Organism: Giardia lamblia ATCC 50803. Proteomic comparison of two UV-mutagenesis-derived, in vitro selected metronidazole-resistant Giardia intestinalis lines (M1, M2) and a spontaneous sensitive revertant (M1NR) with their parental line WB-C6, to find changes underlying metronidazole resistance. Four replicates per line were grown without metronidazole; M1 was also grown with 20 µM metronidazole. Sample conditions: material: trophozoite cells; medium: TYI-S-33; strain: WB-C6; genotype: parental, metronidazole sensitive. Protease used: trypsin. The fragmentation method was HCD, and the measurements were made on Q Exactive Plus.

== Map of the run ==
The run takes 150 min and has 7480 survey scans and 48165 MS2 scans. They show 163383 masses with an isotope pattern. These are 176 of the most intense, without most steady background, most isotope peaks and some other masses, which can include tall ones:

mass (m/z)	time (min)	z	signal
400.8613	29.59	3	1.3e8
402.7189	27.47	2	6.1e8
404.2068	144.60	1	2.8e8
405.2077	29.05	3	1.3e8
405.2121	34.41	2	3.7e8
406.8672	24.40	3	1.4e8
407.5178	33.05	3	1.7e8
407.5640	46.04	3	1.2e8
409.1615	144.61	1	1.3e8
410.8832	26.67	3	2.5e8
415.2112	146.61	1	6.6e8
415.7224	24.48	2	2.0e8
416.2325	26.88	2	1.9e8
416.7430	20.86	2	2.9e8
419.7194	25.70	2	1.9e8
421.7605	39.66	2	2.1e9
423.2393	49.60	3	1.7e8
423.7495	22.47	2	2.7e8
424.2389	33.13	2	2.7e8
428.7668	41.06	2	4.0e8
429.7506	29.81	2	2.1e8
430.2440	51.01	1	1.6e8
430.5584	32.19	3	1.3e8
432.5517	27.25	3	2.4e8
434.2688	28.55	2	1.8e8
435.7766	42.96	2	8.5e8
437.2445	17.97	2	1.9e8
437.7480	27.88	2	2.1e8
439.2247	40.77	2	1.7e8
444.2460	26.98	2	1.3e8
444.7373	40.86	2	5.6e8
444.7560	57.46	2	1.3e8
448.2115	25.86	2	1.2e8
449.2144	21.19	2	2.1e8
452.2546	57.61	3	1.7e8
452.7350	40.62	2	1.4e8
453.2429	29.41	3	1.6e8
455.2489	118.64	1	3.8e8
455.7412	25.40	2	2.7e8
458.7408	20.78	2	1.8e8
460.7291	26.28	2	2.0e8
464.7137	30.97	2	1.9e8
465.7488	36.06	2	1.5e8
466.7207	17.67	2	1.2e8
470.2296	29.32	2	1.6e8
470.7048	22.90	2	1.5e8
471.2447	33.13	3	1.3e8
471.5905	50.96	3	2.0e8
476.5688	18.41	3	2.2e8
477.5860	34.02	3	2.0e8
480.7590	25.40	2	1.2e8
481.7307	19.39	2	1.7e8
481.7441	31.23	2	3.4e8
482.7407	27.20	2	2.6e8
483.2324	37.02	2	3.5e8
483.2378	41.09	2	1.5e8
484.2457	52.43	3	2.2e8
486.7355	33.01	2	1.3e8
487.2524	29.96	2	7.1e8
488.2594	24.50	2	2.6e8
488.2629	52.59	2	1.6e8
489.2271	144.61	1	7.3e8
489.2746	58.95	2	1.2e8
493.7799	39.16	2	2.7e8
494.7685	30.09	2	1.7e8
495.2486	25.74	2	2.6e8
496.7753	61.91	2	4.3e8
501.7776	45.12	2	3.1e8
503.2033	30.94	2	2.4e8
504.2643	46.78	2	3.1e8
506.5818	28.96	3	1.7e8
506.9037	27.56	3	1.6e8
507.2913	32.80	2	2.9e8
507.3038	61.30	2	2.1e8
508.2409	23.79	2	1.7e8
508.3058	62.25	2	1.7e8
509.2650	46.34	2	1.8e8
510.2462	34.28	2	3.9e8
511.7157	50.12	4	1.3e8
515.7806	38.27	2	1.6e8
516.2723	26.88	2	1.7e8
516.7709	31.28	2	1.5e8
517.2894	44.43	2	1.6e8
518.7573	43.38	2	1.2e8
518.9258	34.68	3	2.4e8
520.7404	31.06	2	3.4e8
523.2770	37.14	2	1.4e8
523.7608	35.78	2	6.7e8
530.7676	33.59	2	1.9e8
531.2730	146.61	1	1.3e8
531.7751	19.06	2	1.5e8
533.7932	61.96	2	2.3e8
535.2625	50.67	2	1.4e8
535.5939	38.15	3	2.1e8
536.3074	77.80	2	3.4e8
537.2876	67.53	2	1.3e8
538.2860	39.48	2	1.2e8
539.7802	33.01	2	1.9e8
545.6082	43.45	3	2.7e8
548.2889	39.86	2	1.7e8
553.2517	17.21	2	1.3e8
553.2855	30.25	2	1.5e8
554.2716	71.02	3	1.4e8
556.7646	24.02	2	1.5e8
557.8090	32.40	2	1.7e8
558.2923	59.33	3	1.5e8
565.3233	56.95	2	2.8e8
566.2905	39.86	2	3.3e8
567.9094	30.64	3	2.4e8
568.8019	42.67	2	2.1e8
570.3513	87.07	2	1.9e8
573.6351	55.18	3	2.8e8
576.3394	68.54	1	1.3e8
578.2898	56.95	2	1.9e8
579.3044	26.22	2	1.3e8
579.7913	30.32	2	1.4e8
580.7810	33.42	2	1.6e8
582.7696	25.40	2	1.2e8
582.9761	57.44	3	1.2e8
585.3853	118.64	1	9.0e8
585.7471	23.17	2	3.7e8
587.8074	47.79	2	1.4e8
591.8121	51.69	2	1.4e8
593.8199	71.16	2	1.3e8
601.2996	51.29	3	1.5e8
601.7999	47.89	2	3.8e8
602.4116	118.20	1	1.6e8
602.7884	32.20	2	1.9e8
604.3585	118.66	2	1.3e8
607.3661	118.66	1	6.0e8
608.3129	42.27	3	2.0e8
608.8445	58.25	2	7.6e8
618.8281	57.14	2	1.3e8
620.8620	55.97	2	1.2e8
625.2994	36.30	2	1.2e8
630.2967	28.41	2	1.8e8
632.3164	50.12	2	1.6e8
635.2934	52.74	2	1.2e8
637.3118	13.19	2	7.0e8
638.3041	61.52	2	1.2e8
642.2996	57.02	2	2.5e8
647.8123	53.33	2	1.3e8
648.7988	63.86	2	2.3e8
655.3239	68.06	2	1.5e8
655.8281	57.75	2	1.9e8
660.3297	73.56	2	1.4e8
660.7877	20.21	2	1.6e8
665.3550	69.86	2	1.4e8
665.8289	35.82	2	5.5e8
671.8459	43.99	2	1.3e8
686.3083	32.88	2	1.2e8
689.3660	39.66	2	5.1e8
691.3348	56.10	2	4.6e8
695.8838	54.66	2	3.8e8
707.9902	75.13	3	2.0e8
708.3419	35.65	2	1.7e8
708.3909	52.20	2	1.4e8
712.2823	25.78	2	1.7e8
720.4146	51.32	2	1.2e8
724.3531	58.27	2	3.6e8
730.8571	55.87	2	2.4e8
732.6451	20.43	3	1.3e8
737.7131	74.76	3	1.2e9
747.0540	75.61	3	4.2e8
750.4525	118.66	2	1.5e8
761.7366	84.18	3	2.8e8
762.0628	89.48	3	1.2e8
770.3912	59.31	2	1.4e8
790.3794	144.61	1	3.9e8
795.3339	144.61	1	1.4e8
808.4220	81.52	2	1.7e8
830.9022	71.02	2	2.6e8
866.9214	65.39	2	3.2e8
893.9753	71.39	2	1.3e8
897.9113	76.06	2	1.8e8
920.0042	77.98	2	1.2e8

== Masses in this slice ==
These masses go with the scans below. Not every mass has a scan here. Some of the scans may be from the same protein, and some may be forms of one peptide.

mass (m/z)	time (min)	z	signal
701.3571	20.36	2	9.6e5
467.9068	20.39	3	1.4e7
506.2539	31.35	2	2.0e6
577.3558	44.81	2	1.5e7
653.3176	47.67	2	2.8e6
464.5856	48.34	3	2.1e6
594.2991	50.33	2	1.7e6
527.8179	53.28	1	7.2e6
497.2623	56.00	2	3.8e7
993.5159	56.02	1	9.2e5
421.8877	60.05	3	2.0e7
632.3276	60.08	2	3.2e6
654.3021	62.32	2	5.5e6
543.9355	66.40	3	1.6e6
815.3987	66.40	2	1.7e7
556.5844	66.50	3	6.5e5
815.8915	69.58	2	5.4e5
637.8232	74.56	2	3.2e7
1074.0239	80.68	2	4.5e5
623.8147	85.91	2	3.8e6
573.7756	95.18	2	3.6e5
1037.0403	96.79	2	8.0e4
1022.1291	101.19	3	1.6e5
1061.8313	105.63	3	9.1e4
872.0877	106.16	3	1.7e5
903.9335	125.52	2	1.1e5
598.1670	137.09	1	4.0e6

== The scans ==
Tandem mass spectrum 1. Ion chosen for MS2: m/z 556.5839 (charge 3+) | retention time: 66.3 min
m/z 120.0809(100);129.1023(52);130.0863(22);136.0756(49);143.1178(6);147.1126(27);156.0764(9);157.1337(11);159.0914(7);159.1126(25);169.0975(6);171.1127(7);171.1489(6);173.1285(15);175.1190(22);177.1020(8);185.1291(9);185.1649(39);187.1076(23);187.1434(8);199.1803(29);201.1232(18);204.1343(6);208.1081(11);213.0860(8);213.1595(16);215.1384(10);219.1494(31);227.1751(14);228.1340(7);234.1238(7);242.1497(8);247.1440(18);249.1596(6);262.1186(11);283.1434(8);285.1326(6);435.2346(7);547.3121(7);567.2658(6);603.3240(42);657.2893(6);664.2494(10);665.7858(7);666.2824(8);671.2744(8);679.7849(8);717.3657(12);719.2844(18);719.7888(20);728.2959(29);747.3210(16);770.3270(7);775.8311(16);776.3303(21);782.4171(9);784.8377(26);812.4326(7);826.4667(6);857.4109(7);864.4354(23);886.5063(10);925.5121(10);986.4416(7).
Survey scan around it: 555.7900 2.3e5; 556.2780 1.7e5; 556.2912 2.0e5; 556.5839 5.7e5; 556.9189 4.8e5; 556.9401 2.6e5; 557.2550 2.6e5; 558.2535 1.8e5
Sequence: VLNSYWVAQDGSYK, carrying a calcium ion in place of two protons (+37.947 Da) at an undetermined site, 40%
Source protein: Ribosomal protein L15 (GL50803_008001, A8B8Z6), if the peptide is right
Ions assigned: 129.1023 -> y1-H2O | 130.0863 -> y1-NH3 | 136.0756 -> imm Y | 147.1126 -> y1 | 159.0914 -> imm W | 185.1649 -> a2 | 213.1595 -> b2 | 671.2744 -> y11^2 | 719.2844 -> y12-H2O^2 | 719.7888 -> y12-NH3^2 | 728.2959 -> y12^2 | 775.8311 -> y13-H2O^2 | 776.3303 -> y13-NH3^2 | 784.8377 -> y13^2

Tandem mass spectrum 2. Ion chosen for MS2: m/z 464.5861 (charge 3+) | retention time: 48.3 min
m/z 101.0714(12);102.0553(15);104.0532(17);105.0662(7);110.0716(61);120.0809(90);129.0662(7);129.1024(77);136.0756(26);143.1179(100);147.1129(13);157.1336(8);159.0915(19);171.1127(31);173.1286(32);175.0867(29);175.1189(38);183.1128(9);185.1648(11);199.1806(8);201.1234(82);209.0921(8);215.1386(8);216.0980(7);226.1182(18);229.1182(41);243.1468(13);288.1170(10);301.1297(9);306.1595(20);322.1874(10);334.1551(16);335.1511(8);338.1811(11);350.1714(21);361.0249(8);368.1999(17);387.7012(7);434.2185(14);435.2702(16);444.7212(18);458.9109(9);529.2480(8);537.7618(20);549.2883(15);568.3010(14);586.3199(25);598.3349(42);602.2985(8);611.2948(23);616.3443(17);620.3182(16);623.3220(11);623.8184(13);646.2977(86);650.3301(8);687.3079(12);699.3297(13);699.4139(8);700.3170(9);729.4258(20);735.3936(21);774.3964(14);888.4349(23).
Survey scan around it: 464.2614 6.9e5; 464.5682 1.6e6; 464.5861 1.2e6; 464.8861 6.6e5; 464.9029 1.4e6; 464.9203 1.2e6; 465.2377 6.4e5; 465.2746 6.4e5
Sequence: KQSEALHYLFR, 99%
Source protein: Ribosomal protein L15 (GL50803_008001, A8B8Z6)
Ions assigned: 101.0714 -> imm Q | 102.0553 -> imm E | 110.0716 -> imm H | 120.0809 -> b2-H2O^2 | 136.0756 -> imm Y | 175.1189 -> y1 | 288.1170 -> int. SEA | 322.1874 -> y2 | 368.1999 -> y5^2 | 435.2702 -> y3 | 458.9109 -> precursor-NH3^3 | 568.3010 -> y9^2 | 598.3349 -> y4 | 623.3220 -> y10-H2O^2 | 623.8184 -> y10-NH3^2 | 735.3936 -> y5

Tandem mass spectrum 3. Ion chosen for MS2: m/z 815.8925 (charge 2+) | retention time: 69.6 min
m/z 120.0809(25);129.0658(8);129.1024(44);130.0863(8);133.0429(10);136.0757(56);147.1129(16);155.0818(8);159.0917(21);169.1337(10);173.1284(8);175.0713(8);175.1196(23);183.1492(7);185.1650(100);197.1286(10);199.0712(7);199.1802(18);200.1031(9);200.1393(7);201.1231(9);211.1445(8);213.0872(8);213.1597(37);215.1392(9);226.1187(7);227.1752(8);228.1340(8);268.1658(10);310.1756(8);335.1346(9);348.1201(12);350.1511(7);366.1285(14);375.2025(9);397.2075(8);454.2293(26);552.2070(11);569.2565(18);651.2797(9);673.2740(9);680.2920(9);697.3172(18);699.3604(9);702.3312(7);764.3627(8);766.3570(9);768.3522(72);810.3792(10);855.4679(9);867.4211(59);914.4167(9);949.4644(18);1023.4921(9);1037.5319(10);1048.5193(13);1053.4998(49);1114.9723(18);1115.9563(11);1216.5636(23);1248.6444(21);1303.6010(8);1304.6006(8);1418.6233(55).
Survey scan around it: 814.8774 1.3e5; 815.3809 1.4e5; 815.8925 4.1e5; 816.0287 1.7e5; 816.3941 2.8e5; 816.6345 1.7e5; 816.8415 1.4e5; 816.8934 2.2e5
Sequence: VLN[Deamidated]SYWVAQDGSYK, 99%
Source protein: Ribosomal protein L15 (GL50803_008001, A8B8Z6)
Ions assigned: 129.1024 -> y1-H2O | 130.0863 -> y1-NH3 | 136.0757 -> imm Y | 147.1129 -> y1 | 159.0917 -> imm W | 185.1650 -> a2 | 200.1031 -> int. AQ | 213.1597 -> b2 | 310.1756 -> y2 | 348.1201 -> int. N[Deamidated]SY-H2O | 350.1511 -> int. YW | 366.1285 -> int. N[Deamidated]SY | 397.2075 -> y3 | 454.2293 -> y4 | 552.2070 -> int. N[Deamidated]SYW | 569.2565 -> y5 | 680.2920 -> y6-NH3 | 697.3172 -> y6 | 764.3627 -> b6 | 766.3570 -> y13^2 | 768.3522 -> y7 | 867.4211 -> y8 | 1053.4998 -> y9 | 1216.5636 -> y10 | 1303.6010 -> y11 | 1304.6006 -> y11 M+1 | 1418.6233 -> y12

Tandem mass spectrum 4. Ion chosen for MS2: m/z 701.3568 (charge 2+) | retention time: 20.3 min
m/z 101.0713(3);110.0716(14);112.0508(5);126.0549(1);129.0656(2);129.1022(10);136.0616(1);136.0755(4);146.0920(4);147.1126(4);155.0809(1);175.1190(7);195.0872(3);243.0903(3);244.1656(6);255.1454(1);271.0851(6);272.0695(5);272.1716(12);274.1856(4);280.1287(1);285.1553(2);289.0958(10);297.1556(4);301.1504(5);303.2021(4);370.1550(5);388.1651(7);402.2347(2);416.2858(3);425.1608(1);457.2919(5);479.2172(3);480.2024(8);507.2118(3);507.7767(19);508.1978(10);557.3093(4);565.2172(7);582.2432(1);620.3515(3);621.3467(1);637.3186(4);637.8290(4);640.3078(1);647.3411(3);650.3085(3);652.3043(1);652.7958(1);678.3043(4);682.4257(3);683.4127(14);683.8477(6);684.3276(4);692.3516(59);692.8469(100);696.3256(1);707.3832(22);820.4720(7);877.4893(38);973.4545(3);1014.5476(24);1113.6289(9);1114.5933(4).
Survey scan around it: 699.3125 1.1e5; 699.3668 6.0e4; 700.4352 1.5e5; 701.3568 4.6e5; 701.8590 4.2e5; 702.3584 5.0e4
Sequence: QC[Carbamidomethyl]VHGISYGKPR, 99%
Source protein: Ribosomal protein L15 (GL50803_008001, A8B8Z6)
Ions assigned: 101.0713 -> a1 | 110.0716 -> imm H | 136.0755 -> imm Y | 175.1190 -> y1 | 195.0872 -> int. HG | 255.1454 -> y2-NH3 | 271.0851 -> b2-H2O | 272.0695 -> b2-NH3 | 272.1716 -> y2 | 289.0958 -> b2 | 370.1550 -> b3-H2O | 388.1651 -> b3 | 457.2919 -> y4 | 507.2118 -> b4-H2O | 507.7767 -> y9^2 | 508.1978 -> b4-NH3 | 557.3093 -> y10^2 | 565.2172 -> b5-NH3 | 582.2432 -> b5 | 620.3515 -> y5 | 678.3043 -> b6-NH3 | 692.3516 -> precursor-H2O^2 | 692.8469 -> precursor-NH3^2 | 707.3832 -> y6 | 820.4720 -> y7 | 877.4893 -> y8 | 1014.5476 -> y9

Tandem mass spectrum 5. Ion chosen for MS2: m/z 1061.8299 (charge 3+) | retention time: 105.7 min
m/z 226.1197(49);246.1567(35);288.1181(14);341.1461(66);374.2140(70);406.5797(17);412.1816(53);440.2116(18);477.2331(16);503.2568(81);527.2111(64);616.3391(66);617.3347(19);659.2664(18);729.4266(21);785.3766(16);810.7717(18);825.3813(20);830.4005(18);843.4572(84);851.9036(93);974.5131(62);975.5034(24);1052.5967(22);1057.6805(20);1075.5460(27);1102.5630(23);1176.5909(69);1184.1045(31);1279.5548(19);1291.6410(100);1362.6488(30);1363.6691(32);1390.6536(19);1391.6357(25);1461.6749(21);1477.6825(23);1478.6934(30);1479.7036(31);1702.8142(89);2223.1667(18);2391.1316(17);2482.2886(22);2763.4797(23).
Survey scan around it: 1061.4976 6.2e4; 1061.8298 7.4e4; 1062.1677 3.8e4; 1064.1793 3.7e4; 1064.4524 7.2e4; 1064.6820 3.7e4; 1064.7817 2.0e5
Sequence: EASLGPTFFNESQAPQDADTTMNLLEQAR at M+2, 95%
Source protein: Uncharacterized protein (GL50803_0016068, A8BHC2)
Ions assigned: 226.1197 -> int. PQ | 246.1567 -> y2 | 288.1181 -> b3 | 341.1461 -> int. PQD | 374.2140 -> y3 | 412.1816 -> int. APQD | 440.2116 -> b5-H2O | 503.2568 -> y4 | 527.2111 -> int. PQDAD | 616.3391 -> y5 | 729.4266 -> y6 | 785.3766 -> b8-H2O | 843.4572 -> y7 | 851.9036 -> y15^2 | 974.5131 -> y8 | 1075.5460 -> y9 | 1176.5909 -> y10 | 1291.6410 -> y11 | 1362.6488 -> y12 | 1390.6536 -> b13-H2O | 1391.6357 -> b13-NH3 | 1461.6749 -> b14-H2O | 1477.6825 -> y13 | 1478.6934 -> y13 M+1 | 1479.7036 -> b14 | 1702.8142 -> y15

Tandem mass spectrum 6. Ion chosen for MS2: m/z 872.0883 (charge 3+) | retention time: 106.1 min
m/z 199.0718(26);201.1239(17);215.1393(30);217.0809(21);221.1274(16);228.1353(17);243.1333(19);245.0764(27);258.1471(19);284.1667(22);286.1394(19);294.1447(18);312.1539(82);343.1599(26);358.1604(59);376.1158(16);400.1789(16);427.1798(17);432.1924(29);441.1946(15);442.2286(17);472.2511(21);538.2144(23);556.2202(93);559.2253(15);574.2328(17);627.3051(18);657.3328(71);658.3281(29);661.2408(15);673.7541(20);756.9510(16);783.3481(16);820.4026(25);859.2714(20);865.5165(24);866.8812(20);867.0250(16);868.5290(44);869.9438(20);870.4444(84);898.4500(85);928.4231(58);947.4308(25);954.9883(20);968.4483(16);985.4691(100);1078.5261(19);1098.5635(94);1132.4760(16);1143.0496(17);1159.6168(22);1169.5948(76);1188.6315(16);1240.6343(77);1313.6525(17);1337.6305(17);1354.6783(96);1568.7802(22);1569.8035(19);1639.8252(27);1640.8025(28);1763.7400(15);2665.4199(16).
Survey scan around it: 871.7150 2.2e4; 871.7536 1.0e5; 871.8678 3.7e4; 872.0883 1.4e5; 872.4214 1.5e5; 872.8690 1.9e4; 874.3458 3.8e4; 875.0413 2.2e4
Sequence: ESIEDMIGVADVNAALDNVANSTHK at M+1, 99%
Source protein: Uncharacterized protein (GL50803_0016068, A8BHC2)
Ions assigned: 199.0718 -> b2-H2O | 201.1239 -> int. SI | 215.1393 -> int. IE-CO | 217.0809 -> b2 | 228.1353 -> int. GVA | 243.1333 -> int. IE | 245.0764 -> int. ED | 284.1667 -> y2 | 286.1394 -> int. VAD | 312.1539 -> b3-H2O | 343.1599 -> int. LDN | 358.1604 -> int. IED | 376.1158 -> int. EDM | 441.1946 -> b4-H2O | 442.2286 -> int. LDNV | 472.2511 -> y4 | 556.2202 -> b5-H2O | 574.2328 -> b5 | 657.3328 -> y6 | 820.4026 -> y16^2 | 869.9438 -> y17^2 | 870.4444 -> y8 | 898.4500 -> y18^2 | 954.9883 -> y19^2 | 968.4483 -> y9-NH3 | 985.4691 -> y9 | 1098.5635 -> y10 | 1169.5948 -> y11 | 1240.6343 -> y12 | 1337.6305 -> y13-NH3 | 1354.6783 -> y13 | 1568.7802 -> y15 | 1639.8252 -> y16

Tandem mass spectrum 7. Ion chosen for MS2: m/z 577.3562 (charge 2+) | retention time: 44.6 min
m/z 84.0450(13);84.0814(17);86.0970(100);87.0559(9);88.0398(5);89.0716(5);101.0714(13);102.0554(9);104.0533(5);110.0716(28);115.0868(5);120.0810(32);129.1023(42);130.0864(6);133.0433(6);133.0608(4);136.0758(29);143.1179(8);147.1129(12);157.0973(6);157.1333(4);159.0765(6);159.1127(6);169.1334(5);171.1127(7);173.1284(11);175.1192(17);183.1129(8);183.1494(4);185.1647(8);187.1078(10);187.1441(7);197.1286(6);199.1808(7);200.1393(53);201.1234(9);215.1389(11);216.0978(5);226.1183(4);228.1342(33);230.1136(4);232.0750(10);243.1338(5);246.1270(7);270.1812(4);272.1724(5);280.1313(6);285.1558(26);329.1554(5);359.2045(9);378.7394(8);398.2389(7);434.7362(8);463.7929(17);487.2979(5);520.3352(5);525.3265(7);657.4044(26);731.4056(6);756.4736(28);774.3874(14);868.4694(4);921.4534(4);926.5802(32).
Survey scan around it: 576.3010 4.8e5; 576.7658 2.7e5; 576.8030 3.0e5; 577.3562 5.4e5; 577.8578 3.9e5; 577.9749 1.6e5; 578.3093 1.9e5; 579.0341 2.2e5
Sequence: NIGIVGLKPSR, 99%
Source protein: Ribosomal protein L15 (GL50803_008001, A8B8Z6)
Ions assigned: 84.0814 -> imm K-NH3 | 86.0970 -> imm L/I | 87.0559 -> a1 | 129.1023 -> int. VG-CO | 143.1179 -> int. IG-CO | 157.0973 -> int. VG | 171.1127 -> int. IG | 175.1192 -> y1 | 200.1393 -> a2 | 228.1342 -> b2 | 270.1812 -> int. GIV | 285.1558 -> b3 | 359.2045 -> y3 | 378.7394 -> y7^2 | 398.2389 -> b4 | 463.7929 -> y9^2 | 487.2979 -> y4 | 520.3352 -> y10^2 | 657.4044 -> y6 | 756.4736 -> y7 | 926.5802 -> y9

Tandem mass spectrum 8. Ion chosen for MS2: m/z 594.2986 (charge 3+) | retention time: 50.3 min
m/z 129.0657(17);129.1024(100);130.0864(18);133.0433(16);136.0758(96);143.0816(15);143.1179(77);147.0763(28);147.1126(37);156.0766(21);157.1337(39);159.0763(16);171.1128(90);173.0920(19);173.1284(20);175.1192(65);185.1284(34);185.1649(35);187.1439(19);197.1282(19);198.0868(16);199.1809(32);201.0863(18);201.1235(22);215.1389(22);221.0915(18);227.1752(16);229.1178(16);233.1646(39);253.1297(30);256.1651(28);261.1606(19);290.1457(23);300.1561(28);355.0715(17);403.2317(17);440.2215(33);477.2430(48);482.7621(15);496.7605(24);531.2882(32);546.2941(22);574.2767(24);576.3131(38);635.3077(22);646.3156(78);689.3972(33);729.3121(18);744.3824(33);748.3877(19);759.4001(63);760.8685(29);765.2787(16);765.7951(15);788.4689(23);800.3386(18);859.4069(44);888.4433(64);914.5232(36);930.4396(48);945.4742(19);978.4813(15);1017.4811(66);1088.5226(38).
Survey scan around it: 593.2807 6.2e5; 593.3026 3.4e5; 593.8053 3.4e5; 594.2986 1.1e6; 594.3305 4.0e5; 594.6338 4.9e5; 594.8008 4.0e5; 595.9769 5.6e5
Sequence: no confident match

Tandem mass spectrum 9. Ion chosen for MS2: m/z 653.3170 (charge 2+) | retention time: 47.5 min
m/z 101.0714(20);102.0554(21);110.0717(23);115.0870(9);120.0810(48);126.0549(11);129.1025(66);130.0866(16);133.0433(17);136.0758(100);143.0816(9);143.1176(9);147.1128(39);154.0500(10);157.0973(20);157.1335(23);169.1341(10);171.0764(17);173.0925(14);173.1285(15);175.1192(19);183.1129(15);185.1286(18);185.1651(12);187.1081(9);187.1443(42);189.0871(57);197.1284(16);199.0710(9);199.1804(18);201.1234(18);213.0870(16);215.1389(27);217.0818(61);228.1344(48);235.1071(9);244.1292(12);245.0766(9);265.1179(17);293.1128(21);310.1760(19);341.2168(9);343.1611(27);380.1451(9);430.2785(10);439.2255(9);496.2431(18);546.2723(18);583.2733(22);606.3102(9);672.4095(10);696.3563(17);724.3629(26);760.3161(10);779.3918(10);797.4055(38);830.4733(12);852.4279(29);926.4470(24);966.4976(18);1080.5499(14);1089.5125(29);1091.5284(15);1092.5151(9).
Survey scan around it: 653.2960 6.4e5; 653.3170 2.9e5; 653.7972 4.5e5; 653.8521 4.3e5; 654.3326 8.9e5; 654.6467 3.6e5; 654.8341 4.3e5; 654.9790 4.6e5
Sequence: EDSGSSAEIAALR, 90%
Source protein: Uncharacterized protein (GL50803_0016068, A8BHC2)
Ions assigned: 102.0554 -> a1 | 175.1192 -> y1 | 217.0818 -> a2 | 245.0766 -> b2 | 430.2785 -> y4 | 672.4095 -> y6 | 830.4733 -> y8

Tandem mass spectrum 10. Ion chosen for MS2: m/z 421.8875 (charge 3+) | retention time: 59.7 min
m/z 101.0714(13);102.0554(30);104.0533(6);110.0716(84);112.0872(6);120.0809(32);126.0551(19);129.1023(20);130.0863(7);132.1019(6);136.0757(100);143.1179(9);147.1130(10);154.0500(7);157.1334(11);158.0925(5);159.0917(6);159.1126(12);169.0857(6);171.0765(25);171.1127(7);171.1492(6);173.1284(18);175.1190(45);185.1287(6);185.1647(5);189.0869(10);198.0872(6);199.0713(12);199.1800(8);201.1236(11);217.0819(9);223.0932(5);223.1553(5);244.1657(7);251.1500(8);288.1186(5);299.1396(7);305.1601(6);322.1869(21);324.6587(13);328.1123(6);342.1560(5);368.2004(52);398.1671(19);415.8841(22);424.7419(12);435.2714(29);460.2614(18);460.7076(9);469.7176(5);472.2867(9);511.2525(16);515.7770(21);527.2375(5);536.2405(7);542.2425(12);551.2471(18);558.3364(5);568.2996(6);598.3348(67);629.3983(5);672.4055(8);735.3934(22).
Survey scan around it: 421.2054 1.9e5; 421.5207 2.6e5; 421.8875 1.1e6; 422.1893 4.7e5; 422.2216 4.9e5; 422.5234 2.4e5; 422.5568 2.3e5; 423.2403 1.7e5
Against scan 2, this peptide measures about 128.10 Da lighter. Shared peaks include that scan's y1, y2, y3, y4, y5, y5^2 and y9^2.
Sequence: QSEALHYLFR, 99%
Source protein: Ribosomal protein L15 (GL50803_008001, A8B8Z6)
Ions assigned: 101.0714 -> a1 | 102.0554 -> imm E | 110.0716 -> imm H | 112.0872 -> imm R-NH3 | 120.0809 -> imm F | 136.0757 -> imm Y | 157.1334 -> int. AL-CO | 158.0925 -> y1-NH3 | 175.1190 -> y1 | 185.1287 -> int. AL | 189.0869 -> int. SE-CO | 198.0872 -> b2-H2O | 199.0713 -> b2-NH3 | 217.0819 -> int. SE | 223.1553 -> int. LH-CO | 251.1500 -> int. LH | 288.1186 -> int. SEA | 305.1601 -> y2-NH3 | 322.1869 -> y2 | 324.6587 -> b6-H2O^2 | 328.1123 -> b3-NH3 | 368.2004 -> y5^2 | 398.1671 -> b4-H2O | 415.8841 -> precursor-H2O^3 | 424.7419 -> y6^2 | 435.2714 -> y3 | 460.2614 -> y7^2 | 511.2525 -> b5-H2O | 515.7770 -> y8-H2O^2 | 568.2996 -> y9^2 | 598.3348 -> y4 | 735.3934 -> y5

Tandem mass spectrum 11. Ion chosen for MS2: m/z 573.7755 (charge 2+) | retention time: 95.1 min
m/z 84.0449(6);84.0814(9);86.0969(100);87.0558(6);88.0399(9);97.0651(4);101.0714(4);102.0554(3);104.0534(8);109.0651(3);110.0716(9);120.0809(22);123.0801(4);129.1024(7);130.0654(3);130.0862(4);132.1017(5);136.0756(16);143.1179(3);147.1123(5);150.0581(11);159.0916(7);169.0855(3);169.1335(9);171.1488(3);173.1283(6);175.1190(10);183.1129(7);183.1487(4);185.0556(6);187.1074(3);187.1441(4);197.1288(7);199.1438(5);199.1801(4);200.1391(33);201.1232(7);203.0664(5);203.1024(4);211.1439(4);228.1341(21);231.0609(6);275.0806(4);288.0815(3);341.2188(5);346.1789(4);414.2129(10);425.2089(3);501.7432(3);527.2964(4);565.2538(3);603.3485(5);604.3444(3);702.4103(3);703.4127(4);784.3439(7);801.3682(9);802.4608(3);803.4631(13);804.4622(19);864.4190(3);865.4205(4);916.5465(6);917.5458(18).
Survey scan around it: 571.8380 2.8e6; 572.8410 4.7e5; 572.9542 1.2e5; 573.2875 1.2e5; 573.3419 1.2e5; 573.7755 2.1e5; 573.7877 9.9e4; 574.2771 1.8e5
Sequence: INWIC[Carbamidomethyl]NPVM, 95%
Source protein: Ribosomal protein L15 (GL50803_008001, A8B8Z6)
Ions assigned: 86.0969 -> imm L/I | 87.0558 -> imm N | 104.0534 -> imm M | 150.0581 -> y1 | 159.0916 -> imm W | 169.1335 -> int. PV-CO | 197.1288 -> int. PV | 200.1391 -> a2 | 228.1341 -> b2 | 275.0806 -> int. C[Carbamidomethyl]N | 346.1789 -> y3 | 414.2129 -> b3 | 527.2964 -> b4 | 784.3439 -> b6-NH3 | 801.3682 -> b6

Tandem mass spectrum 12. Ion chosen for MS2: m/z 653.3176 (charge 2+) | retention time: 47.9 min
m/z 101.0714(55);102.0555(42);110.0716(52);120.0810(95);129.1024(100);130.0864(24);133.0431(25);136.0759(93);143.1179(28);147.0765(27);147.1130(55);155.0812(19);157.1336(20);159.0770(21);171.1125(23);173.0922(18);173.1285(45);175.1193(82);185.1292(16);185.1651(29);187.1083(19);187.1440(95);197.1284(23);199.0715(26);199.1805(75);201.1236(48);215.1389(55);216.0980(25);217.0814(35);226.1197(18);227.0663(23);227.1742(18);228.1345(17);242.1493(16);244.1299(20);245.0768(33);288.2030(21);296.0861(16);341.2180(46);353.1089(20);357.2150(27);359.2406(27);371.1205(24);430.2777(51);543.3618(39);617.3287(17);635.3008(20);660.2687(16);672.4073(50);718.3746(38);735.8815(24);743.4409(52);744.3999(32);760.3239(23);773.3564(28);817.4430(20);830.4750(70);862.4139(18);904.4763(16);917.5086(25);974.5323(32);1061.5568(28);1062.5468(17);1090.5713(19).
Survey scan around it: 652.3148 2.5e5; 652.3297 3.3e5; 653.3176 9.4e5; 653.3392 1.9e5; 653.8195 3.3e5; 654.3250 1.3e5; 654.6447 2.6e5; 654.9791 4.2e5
The same precursor as scan 9 and at about the same time. The peaks in common include scan 9's b2, y1, y4, y6 and y8.
Sequence: EDSGSSAEIAALR, 99%
Source protein: Uncharacterized protein (GL50803_0016068, A8BHC2)
Ions assigned: 102.0555 -> a1 | 175.1193 -> y1 | 217.0814 -> a2 | 227.0663 -> b2-H2O | 245.0768 -> b2 | 288.2030 -> y2 | 359.2406 -> y3 | 371.1205 -> b4-H2O | 430.2777 -> y4 | 543.3618 -> y5 | 672.4073 -> y6 | 743.4409 -> y7 | 830.4750 -> y8 | 917.5086 -> y9 | 974.5323 -> y10 | 1061.5568 -> y11

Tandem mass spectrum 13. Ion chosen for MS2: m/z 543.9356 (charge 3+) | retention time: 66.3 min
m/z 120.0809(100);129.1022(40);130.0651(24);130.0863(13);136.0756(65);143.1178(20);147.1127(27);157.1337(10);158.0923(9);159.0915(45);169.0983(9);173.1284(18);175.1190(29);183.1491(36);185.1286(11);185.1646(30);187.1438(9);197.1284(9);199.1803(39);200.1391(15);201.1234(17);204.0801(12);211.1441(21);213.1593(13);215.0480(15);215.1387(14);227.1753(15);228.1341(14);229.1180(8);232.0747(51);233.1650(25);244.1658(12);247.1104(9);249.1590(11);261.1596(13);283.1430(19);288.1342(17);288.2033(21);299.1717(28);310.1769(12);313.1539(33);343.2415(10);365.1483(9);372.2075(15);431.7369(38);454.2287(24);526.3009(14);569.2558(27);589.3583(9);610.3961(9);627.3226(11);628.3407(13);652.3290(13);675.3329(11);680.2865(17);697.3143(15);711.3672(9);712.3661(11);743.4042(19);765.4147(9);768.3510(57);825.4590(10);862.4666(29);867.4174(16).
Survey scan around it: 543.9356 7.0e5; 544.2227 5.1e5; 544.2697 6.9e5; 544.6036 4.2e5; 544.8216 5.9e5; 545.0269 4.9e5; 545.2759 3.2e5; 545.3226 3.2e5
Compared with scan 3, the neutral mass is about 0.99 Da lighter. The peaks in common include that scan's b2, y1, y2, y4, y5, y6, y7 and y8.
Sequence: VLNSYWVAQDGSYK, 99%
Source protein: Ribosomal protein L15 (GL50803_008001, A8B8Z6)
Ions assigned: 129.1022 -> y1-H2O | 130.0863 -> y1-NH3 | 136.0756 -> imm Y | 147.1127 -> y1 | 159.0915 -> imm W | 185.1646 -> a2 | 213.1593 -> b2 | 299.1717 -> int. VAQ | 310.1769 -> y2 | 454.2287 -> y4 | 569.2558 -> y5 | 680.2865 -> y6-NH3 | 697.3143 -> y6 | 768.3510 -> y7 | 867.4174 -> y8

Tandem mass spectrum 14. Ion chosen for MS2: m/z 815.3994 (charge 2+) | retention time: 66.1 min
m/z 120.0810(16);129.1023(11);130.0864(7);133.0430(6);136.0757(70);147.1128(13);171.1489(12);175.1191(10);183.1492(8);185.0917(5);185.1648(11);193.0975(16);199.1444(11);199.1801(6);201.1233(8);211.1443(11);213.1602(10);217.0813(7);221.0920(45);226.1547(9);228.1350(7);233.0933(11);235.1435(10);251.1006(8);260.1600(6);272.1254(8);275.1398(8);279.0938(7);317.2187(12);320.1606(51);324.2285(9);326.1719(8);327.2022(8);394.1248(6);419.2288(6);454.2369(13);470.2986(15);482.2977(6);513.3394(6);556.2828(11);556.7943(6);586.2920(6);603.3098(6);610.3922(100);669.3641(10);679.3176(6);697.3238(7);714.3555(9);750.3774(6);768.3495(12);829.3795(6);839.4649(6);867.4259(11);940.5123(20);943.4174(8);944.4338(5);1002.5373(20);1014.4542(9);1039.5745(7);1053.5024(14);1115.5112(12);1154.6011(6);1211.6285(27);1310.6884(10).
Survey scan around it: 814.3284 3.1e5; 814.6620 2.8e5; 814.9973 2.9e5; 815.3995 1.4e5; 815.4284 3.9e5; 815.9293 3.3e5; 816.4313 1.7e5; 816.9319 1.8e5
Same neutral mass as scan 13, in a different charge state and at about the same time. Recurring here: that scan's b2, y1, y4, y6, y7 and y8.
Sequence: VLNSYWVAQDGSYK, 99%
Source protein: Ribosomal protein L15 (GL50803_008001, A8B8Z6)
Ions assigned: 129.1023 -> y1-H2O | 130.0864 -> y1-NH3 | 136.0757 -> imm Y | 147.1128 -> y1 | 185.1648 -> a2 | 213.1602 -> b2 | 327.2022 -> b3 | 454.2369 -> y4 | 679.3176 -> y6-H2O | 697.3238 -> y6 | 768.3495 -> y7 | 867.4259 -> y8 | 1053.5024 -> y9

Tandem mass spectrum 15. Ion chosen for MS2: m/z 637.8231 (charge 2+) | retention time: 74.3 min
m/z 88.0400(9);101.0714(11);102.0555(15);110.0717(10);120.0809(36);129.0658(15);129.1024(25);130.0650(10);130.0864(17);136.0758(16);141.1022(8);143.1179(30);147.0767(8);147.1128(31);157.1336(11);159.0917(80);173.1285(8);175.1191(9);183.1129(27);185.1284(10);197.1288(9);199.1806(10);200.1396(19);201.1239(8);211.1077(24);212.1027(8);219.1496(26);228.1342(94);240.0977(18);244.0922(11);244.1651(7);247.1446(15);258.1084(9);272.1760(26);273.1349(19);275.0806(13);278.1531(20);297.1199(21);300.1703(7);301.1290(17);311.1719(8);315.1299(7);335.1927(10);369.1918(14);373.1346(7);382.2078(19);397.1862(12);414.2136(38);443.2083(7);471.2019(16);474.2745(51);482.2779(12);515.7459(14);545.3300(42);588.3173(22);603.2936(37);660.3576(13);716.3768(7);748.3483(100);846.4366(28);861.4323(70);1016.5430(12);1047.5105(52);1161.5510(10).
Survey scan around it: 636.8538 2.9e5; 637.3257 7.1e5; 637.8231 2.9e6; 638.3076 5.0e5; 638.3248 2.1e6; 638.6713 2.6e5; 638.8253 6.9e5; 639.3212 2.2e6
Compared with scan 11, the neutral mass is about 128.10 Da heavier. Shared peaks include scan 11's b2 and b3. Moved by the same mass: that scan's y1 to 278.1531 (y2 here), y3 to 474.2745 (y4 here).
Sequence: INWIC[Carbamidomethyl]NPVMK, 99%
Source protein: Ribosomal protein L15 (GL50803_008001, A8B8Z6)
Ions assigned: 129.1024 -> y1-H2O | 130.0864 -> y1-NH3 | 147.1128 -> y1 | 159.0917 -> imm W | 197.1288 -> int. PV | 200.1396 -> a2 | 211.1077 -> b2-NH3 | 212.1027 -> int. NP | 228.1342 -> b2 | 272.1760 -> int. WI-CO | 273.1349 -> int. NW-CO | 275.0806 -> int. C[Carbamidomethyl]N | 278.1531 -> y2 | 300.1703 -> int. WI | 301.1290 -> int. NW | 311.1719 -> int. NPV | 397.1862 -> b3-NH3 | 414.2136 -> b3 | 471.2019 -> int. C[Carbamidomethyl]NPV | 474.2745 -> y4 | 515.7459 -> y8-NH3^2 | 588.3173 -> y5 | 748.3483 -> y6 | 861.4323 -> y7 | 1047.5105 -> y8 | 1161.5510 -> y9

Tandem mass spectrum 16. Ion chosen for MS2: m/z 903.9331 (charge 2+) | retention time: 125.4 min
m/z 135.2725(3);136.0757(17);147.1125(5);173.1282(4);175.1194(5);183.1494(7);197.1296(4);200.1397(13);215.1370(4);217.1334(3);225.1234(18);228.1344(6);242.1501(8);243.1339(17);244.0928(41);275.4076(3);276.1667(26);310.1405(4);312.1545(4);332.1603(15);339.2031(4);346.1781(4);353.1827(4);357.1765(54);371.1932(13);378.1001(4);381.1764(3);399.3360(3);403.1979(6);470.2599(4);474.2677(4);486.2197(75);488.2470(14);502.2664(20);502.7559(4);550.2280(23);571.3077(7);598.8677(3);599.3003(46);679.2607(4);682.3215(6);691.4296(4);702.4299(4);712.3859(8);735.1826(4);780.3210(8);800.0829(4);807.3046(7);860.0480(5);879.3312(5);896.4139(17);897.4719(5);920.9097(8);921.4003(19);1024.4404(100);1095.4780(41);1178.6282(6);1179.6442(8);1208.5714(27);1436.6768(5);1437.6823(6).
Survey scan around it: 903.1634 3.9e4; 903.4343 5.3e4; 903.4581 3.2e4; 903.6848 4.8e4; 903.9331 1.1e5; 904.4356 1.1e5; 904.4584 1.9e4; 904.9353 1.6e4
Sequence: [Acetyl]-SIQDILAPFTEGC[Carbamidomethyl]DAK, 99%
Source protein: Uncharacterized protein (GL50803_00103540, A8BKF4)
Ions assigned: 147.1125 -> y1 | 200.1397 -> y2-H2O | 215.1370 -> a2 | 225.1234 -> b2-H2O | 242.1501 -> int. IQ | 243.1339 -> b2 | 244.0928 -> int. QD | 346.1781 -> int. PFT | 353.1827 -> b3-H2O | 357.1765 -> int. IQD | 371.1932 -> b3 | 470.2599 -> int. IQDI | 486.2197 -> b4 | 550.2280 -> y5 | 571.3077 -> a5 | 599.3003 -> b5 | 712.3859 -> b6 | 780.3210 -> y7 | 1024.4404 -> y9 | 1095.4780 -> y10 | 1208.5714 -> y11 | 1436.6768 -> y13 | 1437.6823 -> y13 M+1

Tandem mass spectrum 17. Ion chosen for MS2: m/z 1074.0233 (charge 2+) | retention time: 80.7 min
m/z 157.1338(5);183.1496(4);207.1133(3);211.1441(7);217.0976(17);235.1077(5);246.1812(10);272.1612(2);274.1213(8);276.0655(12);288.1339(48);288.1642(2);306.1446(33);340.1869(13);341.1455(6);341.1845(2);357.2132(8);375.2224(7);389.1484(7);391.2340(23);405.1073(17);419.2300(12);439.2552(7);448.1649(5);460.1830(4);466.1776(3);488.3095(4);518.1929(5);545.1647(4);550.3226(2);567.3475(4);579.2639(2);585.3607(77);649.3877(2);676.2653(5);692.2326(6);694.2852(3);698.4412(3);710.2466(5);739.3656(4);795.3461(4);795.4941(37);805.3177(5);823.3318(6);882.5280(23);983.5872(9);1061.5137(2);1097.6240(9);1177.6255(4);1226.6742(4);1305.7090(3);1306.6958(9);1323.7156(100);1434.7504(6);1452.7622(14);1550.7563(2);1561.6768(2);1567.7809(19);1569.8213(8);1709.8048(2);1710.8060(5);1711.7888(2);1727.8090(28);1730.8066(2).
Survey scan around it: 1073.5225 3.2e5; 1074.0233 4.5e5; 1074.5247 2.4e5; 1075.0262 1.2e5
Sequence: FSAIC[Carbamidomethyl]DEPENTSPLPLEVK at M+1, 99%
Source protein: Uncharacterized protein (GL50803_0016068, A8BHC2)
Ions assigned: 183.1496 -> int. PL-CO | 207.1133 -> a2 | 211.1441 -> int. PL | 217.0976 -> b2-H2O | 235.1077 -> b2 | 246.1812 -> y2 | 272.1612 -> int. SAI | 274.1213 -> int. IC[Carbamidomethyl] | 276.0655 -> int. C[Carbamidomethyl]D | 288.1339 -> b3-H2O | 306.1446 -> b3 | 340.1869 -> int. PLE | 341.1455 -> int. PEN | 357.2132 -> y3-H2O | 375.2224 -> y3 | 389.1484 -> int. IC[Carbamidomethyl]D | 391.2340 -> a4 | 405.1073 -> int. C[Carbamidomethyl]DE | 419.2300 -> b4 | 439.2552 -> int. PLEV | 460.1830 -> int. AIC[Carbamidomethyl]D | 488.3095 -> y4 | 518.1929 -> int. IC[Carbamidomethyl]DE | 550.3226 -> int. PLPLE | 567.3475 -> y5-H2O | 579.2639 -> b5 | 585.3607 -> y5 | 649.3877 -> int. PLPLEV | 676.2653 -> b6-H2O | 694.2852 -> b6 | 698.4412 -> y6 | 795.4941 -> y7 | 805.3177 -> b7-H2O | 823.3318 -> b7 | 882.5280 -> y8 | 983.5872 -> y9 | 1097.6240 -> y10 | 1226.6742 -> y11 | 1305.7090 -> y12-H2O | 1306.6958 -> y12-NH3 | 1323.7156 -> y12 | 1434.7504 -> y13-H2O | 1452.7622 -> y13 | 1550.7563 -> y14-NH3 | 1561.6768 -> b14 | 1567.7809 -> y14 | 1709.8048 -> y15-H2O | 1710.8060 -> y15-NH3 | 1727.8090 -> y15

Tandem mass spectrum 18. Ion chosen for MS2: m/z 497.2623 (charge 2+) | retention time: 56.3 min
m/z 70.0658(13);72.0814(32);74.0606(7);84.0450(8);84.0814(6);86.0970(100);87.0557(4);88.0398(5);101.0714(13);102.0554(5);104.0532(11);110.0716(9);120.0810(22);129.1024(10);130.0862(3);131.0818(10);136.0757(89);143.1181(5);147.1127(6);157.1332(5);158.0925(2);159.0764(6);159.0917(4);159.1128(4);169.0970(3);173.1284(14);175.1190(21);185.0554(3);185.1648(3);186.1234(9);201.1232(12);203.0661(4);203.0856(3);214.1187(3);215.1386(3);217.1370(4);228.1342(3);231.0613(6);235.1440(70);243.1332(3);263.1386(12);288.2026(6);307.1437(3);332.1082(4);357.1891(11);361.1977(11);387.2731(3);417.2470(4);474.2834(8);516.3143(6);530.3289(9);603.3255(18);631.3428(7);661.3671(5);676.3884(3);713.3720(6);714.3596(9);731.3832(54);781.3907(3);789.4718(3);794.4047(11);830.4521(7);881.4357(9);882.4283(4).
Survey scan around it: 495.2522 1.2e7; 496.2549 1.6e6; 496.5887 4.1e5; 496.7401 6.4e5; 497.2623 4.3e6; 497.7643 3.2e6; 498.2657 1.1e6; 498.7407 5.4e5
Sequence: YVQELWR, 99%
Source protein: Ribosomal protein L15 (GL50803_008001, A8B8Z6)
Ions assigned: 72.0814 -> imm V | 84.0450 -> imm E-H2O | 86.0970 -> imm L/I | 101.0714 -> imm Q | 102.0554 -> imm E | 136.0757 -> imm Y | 158.0925 -> y1-NH3 | 159.0917 -> imm W | 175.1190 -> y1 | 215.1386 -> int. EL-CO | 228.1342 -> int. VQ | 235.1440 -> a2 | 243.1332 -> int. EL | 263.1386 -> b2 | 357.1891 -> y5-H2O^2 | 361.1977 -> y2 | 474.2834 -> y3 | 603.3255 -> y4 | 713.3720 -> y5-H2O | 714.3596 -> y5-NH3 | 731.3832 -> y5 | 830.4521 -> y6

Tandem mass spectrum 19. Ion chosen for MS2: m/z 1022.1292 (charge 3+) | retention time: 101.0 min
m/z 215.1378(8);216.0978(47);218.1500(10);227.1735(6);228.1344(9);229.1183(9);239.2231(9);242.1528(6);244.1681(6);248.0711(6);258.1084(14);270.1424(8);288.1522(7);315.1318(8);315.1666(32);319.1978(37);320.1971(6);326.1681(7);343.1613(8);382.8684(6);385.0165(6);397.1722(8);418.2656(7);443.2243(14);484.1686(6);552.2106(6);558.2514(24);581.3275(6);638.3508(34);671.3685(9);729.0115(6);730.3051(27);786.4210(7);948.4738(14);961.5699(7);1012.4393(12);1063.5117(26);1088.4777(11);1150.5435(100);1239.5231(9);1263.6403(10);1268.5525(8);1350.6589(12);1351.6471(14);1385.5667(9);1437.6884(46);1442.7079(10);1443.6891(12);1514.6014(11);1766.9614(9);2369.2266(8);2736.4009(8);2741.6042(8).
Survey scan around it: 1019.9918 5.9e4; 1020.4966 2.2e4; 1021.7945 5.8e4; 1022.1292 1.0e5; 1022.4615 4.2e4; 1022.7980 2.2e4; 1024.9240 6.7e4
Sequence: TNVQDGDGPQDEEQISSLSDYFGYVTAK at M+1, 99%
Source protein: Uncharacterized protein (GL50803_00103540, A8BKF4)
Ions assigned: 216.0978 -> b2 | 218.1500 -> y2 | 228.1344 -> int. VQ | 258.1084 -> int. EQ | 315.1666 -> b3 | 319.1978 -> y3 | 343.1613 -> int. VQD | 418.2656 -> y4 | 443.2243 -> b4 | 558.2514 -> b5 | 581.3275 -> y5 | 638.3508 -> y6 | 730.3051 -> b7 | 948.4738 -> y8 | 1012.4393 -> b10 | 1063.5117 -> y9 | 1150.5435 -> y10 | 1350.6589 -> y12 | 1437.6884 -> y13

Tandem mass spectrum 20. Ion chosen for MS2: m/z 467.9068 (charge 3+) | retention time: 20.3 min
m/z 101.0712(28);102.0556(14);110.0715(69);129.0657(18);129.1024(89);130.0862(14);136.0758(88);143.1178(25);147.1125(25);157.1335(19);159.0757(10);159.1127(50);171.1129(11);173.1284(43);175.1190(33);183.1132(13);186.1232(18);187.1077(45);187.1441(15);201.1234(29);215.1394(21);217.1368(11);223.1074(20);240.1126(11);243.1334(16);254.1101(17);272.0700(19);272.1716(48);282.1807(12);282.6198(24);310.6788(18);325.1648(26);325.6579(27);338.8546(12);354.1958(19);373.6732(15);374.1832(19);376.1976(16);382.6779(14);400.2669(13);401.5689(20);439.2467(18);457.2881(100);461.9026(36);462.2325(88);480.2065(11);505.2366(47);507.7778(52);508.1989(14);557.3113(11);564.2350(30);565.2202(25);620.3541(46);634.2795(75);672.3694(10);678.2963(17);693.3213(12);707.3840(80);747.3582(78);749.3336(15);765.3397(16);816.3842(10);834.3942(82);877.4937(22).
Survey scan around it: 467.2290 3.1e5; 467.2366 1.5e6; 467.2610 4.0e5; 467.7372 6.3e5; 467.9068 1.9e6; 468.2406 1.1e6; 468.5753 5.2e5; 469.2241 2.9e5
The same neutral mass as scan 4, in a different charge state and at about the same time. Recurring here: that scan's y1, y2, y4, y5, y6, y8, y9^2 and y10^2.
Sequence: QC[Carbamidomethyl]VHGISYGKPR, 99%
Source protein: Ribosomal protein L15 (GL50803_008001, A8B8Z6)
Ions assigned: 101.0712 -> a1 | 110.0715 -> imm H | 136.0758 -> imm Y | 143.1178 -> int. GI-CO | 171.1129 -> int. GI | 173.1284 -> int. IS-CO | 175.1190 -> y1 | 183.1132 -> int. IS-H2O | 186.1232 -> int. GK | 201.1234 -> int. IS | 254.1101 -> b4-H2O^2 | 272.0700 -> b2-NH3 | 272.1716 -> y2 | 282.6198 -> b5-H2O^2 | 310.6788 -> y5^2 | 338.8546 -> y9^3 | 354.1958 -> y6^2 | 382.6779 -> b7-H2O^2 | 400.2669 -> y3 | 439.2467 -> y8^2 | 457.2881 -> y4 | 461.9026 -> precursor-H2O^3 | 462.2325 -> precursor-NH3^3 | 507.7778 -> y9^2 | 508.1989 -> b4-NH3 | 557.3113 -> y10^2 | 564.2350 -> b5-H2O | 565.2202 -> b5-NH3 | 620.3541 -> y5 | 678.2963 -> b6-NH3 | 707.3840 -> y6 | 765.3397 -> b7-NH3 | 877.4937 -> y8

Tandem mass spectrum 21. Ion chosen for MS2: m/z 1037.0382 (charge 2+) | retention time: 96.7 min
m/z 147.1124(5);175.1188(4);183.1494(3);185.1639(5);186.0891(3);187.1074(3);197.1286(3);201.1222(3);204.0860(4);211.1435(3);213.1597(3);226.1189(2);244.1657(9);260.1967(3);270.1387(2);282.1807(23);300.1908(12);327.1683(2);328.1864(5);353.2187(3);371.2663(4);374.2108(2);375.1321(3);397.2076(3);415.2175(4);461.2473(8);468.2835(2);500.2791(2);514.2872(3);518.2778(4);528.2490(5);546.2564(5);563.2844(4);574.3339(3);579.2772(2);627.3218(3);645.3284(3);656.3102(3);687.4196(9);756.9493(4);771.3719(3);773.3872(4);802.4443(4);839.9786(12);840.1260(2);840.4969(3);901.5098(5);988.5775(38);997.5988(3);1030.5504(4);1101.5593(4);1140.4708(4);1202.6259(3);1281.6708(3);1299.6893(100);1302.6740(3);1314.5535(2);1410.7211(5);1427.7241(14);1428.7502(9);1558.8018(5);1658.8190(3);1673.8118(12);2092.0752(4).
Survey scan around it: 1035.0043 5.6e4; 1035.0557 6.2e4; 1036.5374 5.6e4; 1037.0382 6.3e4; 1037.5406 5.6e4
Sequence: VSLVDMQPTAEVDLLSQAR at M+1, 99%
Source protein: Uncharacterized protein (GL50803_0016068, A8BHC2)
Ions assigned: 175.1188 -> y1 | 185.1639 -> int. LV-CO | 187.1074 -> b2 | 201.1222 -> int. SL | 213.1597 -> int. LV | 226.1189 -> int. QP | 282.1807 -> b3-H2O | 300.1908 -> b3 | 327.1683 -> int. QPT | 328.1864 -> int. LVD | 374.2108 -> y3 | 375.1321 -> int. DMQ | 415.2175 -> int. SLVD | 461.2473 -> y4 | 514.2872 -> b5 | 574.3339 -> y5 | 627.3218 -> b6-H2O | 645.3284 -> b6 | 687.4196 -> y6 | 773.3872 -> b7 | 802.4443 -> y7 | 901.5098 -> y8 | 1030.5504 -> y9 | 1202.6259 -> y11 | 1281.6708 -> y12-H2O | 1299.6893 -> y12 | 1410.7211 -> y13-NH3 | 1558.8018 -> y14 | 1673.8118 -> y15

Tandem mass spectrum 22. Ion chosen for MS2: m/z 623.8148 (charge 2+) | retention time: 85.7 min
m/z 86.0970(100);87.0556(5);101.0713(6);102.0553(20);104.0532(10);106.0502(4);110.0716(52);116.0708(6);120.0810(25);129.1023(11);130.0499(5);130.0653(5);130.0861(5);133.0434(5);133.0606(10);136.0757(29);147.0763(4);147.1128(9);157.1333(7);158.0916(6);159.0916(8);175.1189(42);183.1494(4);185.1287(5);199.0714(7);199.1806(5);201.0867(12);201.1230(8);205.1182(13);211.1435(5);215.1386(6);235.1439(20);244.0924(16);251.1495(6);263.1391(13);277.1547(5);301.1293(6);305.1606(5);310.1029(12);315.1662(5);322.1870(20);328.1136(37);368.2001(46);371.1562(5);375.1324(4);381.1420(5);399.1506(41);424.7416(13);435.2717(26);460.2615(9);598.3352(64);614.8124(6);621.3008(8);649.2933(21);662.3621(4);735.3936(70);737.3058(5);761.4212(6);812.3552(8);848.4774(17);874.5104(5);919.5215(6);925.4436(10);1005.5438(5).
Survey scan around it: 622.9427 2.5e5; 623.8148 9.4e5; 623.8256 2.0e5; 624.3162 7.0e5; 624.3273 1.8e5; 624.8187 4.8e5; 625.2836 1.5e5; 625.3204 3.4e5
Relative to scan 10, the neutral mass is about 17.03 Da lighter. Shared peaks include that scan's y1, y2, y3, y4, y5, y5^2, y6^2 and y7^2.
Sequence: [Gln->pyro-Glu]-QSEALHYLFR, 99%
Source protein: Ribosomal protein L15 (GL50803_008001, A8B8Z6)
Ions assigned: 86.0970 -> imm L/I | 101.0713 -> imm Q | 102.0553 -> imm E | 110.0716 -> imm H | 120.0810 -> imm F | 136.0757 -> imm Y | 157.1333 -> int. AL-CO | 158.0916 -> y1-NH3 | 175.1189 -> y1 | 185.1287 -> int. AL | 199.0714 -> b2 | 201.0867 -> int. EA | 251.1495 -> int. LH | 277.1547 -> int. YL | 301.1293 -> int. HY | 305.1606 -> y2-NH3 | 310.1029 -> b3-H2O | 322.1870 -> y2 | 328.1136 -> b3 | 368.2001 -> y5^2 | 371.1562 -> a4 | 381.1420 -> b4-H2O | 399.1506 -> b4 | 424.7416 -> y6^2 | 435.2717 -> y3 | 460.2615 -> y7^2 | 598.3352 -> y4 | 614.8124 -> precursor-H2O^2 | 621.3008 -> a6 | 649.2933 -> b6 | 735.3936 -> y5 | 812.3552 -> b7 | 848.4774 -> y6 | 919.5215 -> y7 | 925.4436 -> b8

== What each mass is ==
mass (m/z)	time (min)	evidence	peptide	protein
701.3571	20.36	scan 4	QC[Carbamidomethyl]VHGISYGKPR	Ribosomal protein L15 (A8B8Z6)
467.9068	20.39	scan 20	QC[Carbamidomethyl]VHGISYGKPR	Ribosomal protein L15 (A8B8Z6)
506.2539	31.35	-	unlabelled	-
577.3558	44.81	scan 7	NIGIVGLKPSR	Ribosomal protein L15 (A8B8Z6)
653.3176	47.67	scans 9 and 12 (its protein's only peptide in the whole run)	EDSGSSAEIAALR	Uncharacterized protein (A8BHC2) (rests on one peptide)
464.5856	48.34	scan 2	KQSEALHYLFR	Ribosomal protein L15 (A8B8Z6)
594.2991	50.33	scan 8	unlabelled	-
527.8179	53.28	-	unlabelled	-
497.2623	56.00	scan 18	YVQELWR	Ribosomal protein L15 (A8B8Z6)
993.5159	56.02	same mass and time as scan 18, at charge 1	YVQELWR	Ribosomal protein L15 (A8B8Z6)
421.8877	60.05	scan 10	QSEALHYLFR	Ribosomal protein L15 (A8B8Z6)
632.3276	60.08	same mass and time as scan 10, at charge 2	QSEALHYLFR	Ribosomal protein L15 (A8B8Z6)
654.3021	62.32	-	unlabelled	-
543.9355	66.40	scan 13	VLNSYWVAQDGSYK	Ribosomal protein L15 (A8B8Z6)
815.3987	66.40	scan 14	VLNSYWVAQDGSYK	Ribosomal protein L15 (A8B8Z6)
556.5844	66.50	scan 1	VLNSYWVAQDGSYK, carrying a calcium ion in place of two protons (+37.947 Da) at an undetermined site (only a guess)	Ribosomal protein L15 (A8B8Z6), if the peptide is right
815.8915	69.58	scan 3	VLN[Deamidated]SYWVAQDGSYK	Ribosomal protein L15 (A8B8Z6)
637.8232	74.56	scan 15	INWIC[Carbamidomethyl]NPVMK	Ribosomal protein L15 (A8B8Z6)
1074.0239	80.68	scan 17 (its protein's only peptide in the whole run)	FSAIC[Carbamidomethyl]DEPENTSPLPLEVK at M+1	Uncharacterized protein (A8BHC2) (rests on one peptide)
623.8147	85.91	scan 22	[Gln->pyro-Glu]-QSEALHYLFR	Ribosomal protein L15 (A8B8Z6)
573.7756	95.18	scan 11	INWIC[Carbamidomethyl]NPVM	Ribosomal protein L15 (A8B8Z6)
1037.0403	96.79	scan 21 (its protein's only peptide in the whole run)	VSLVDMQPTAEVDLLSQAR at M+1	Uncharacterized protein (A8BHC2) (rests on one peptide)
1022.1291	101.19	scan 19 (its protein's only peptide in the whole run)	TNVQDGDGPQDEEQISSLSDYFGYVTAK at M+1	Uncharacterized protein (A8BKF4) (rests on one peptide)
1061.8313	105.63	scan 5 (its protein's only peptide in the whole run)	EASLGPTFFNESQAPQDADTTMNLLEQAR at M+2	Uncharacterized protein (A8BHC2) (rests on one peptide)
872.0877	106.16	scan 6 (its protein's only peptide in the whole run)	ESIEDMIGVADVNAALDNVANSTHK at M+1	Uncharacterized protein (A8BHC2) (rests on one peptide)
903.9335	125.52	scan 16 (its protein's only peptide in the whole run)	[Acetyl]-SIQDILAPFTEGC[Carbamidomethyl]DAK	Uncharacterized protein (A8BKF4) (rests on one peptide)
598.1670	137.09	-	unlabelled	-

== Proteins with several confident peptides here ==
- Scans 2, 3, 4, 7, 10, 11, 13, 14, 15, 18, 20 and 22: 8 peptides of Ribosomal protein L15 (GL50803_008001, A8B8Z6). These scans cover residues 6-12, 14-24, 74-96, 115-128 and 148-157 of its 204 residues. Scan 1 may belong here too.
- Scans 5, 6, 9, 12, 17 and 21: 5 peptides of Uncharacterized protein (GL50803_0016068, A8BHC2). These scans cover residues 16-34, 198-216, 383-407, 440-468 and 729-741 of its 775 residues.
- Scans 16 and 19: 2 peptides of Uncharacterized protein (GL50803_00103540, A8BKF4). These scans cover residues 2-17 and 255-282 of its 304 residues.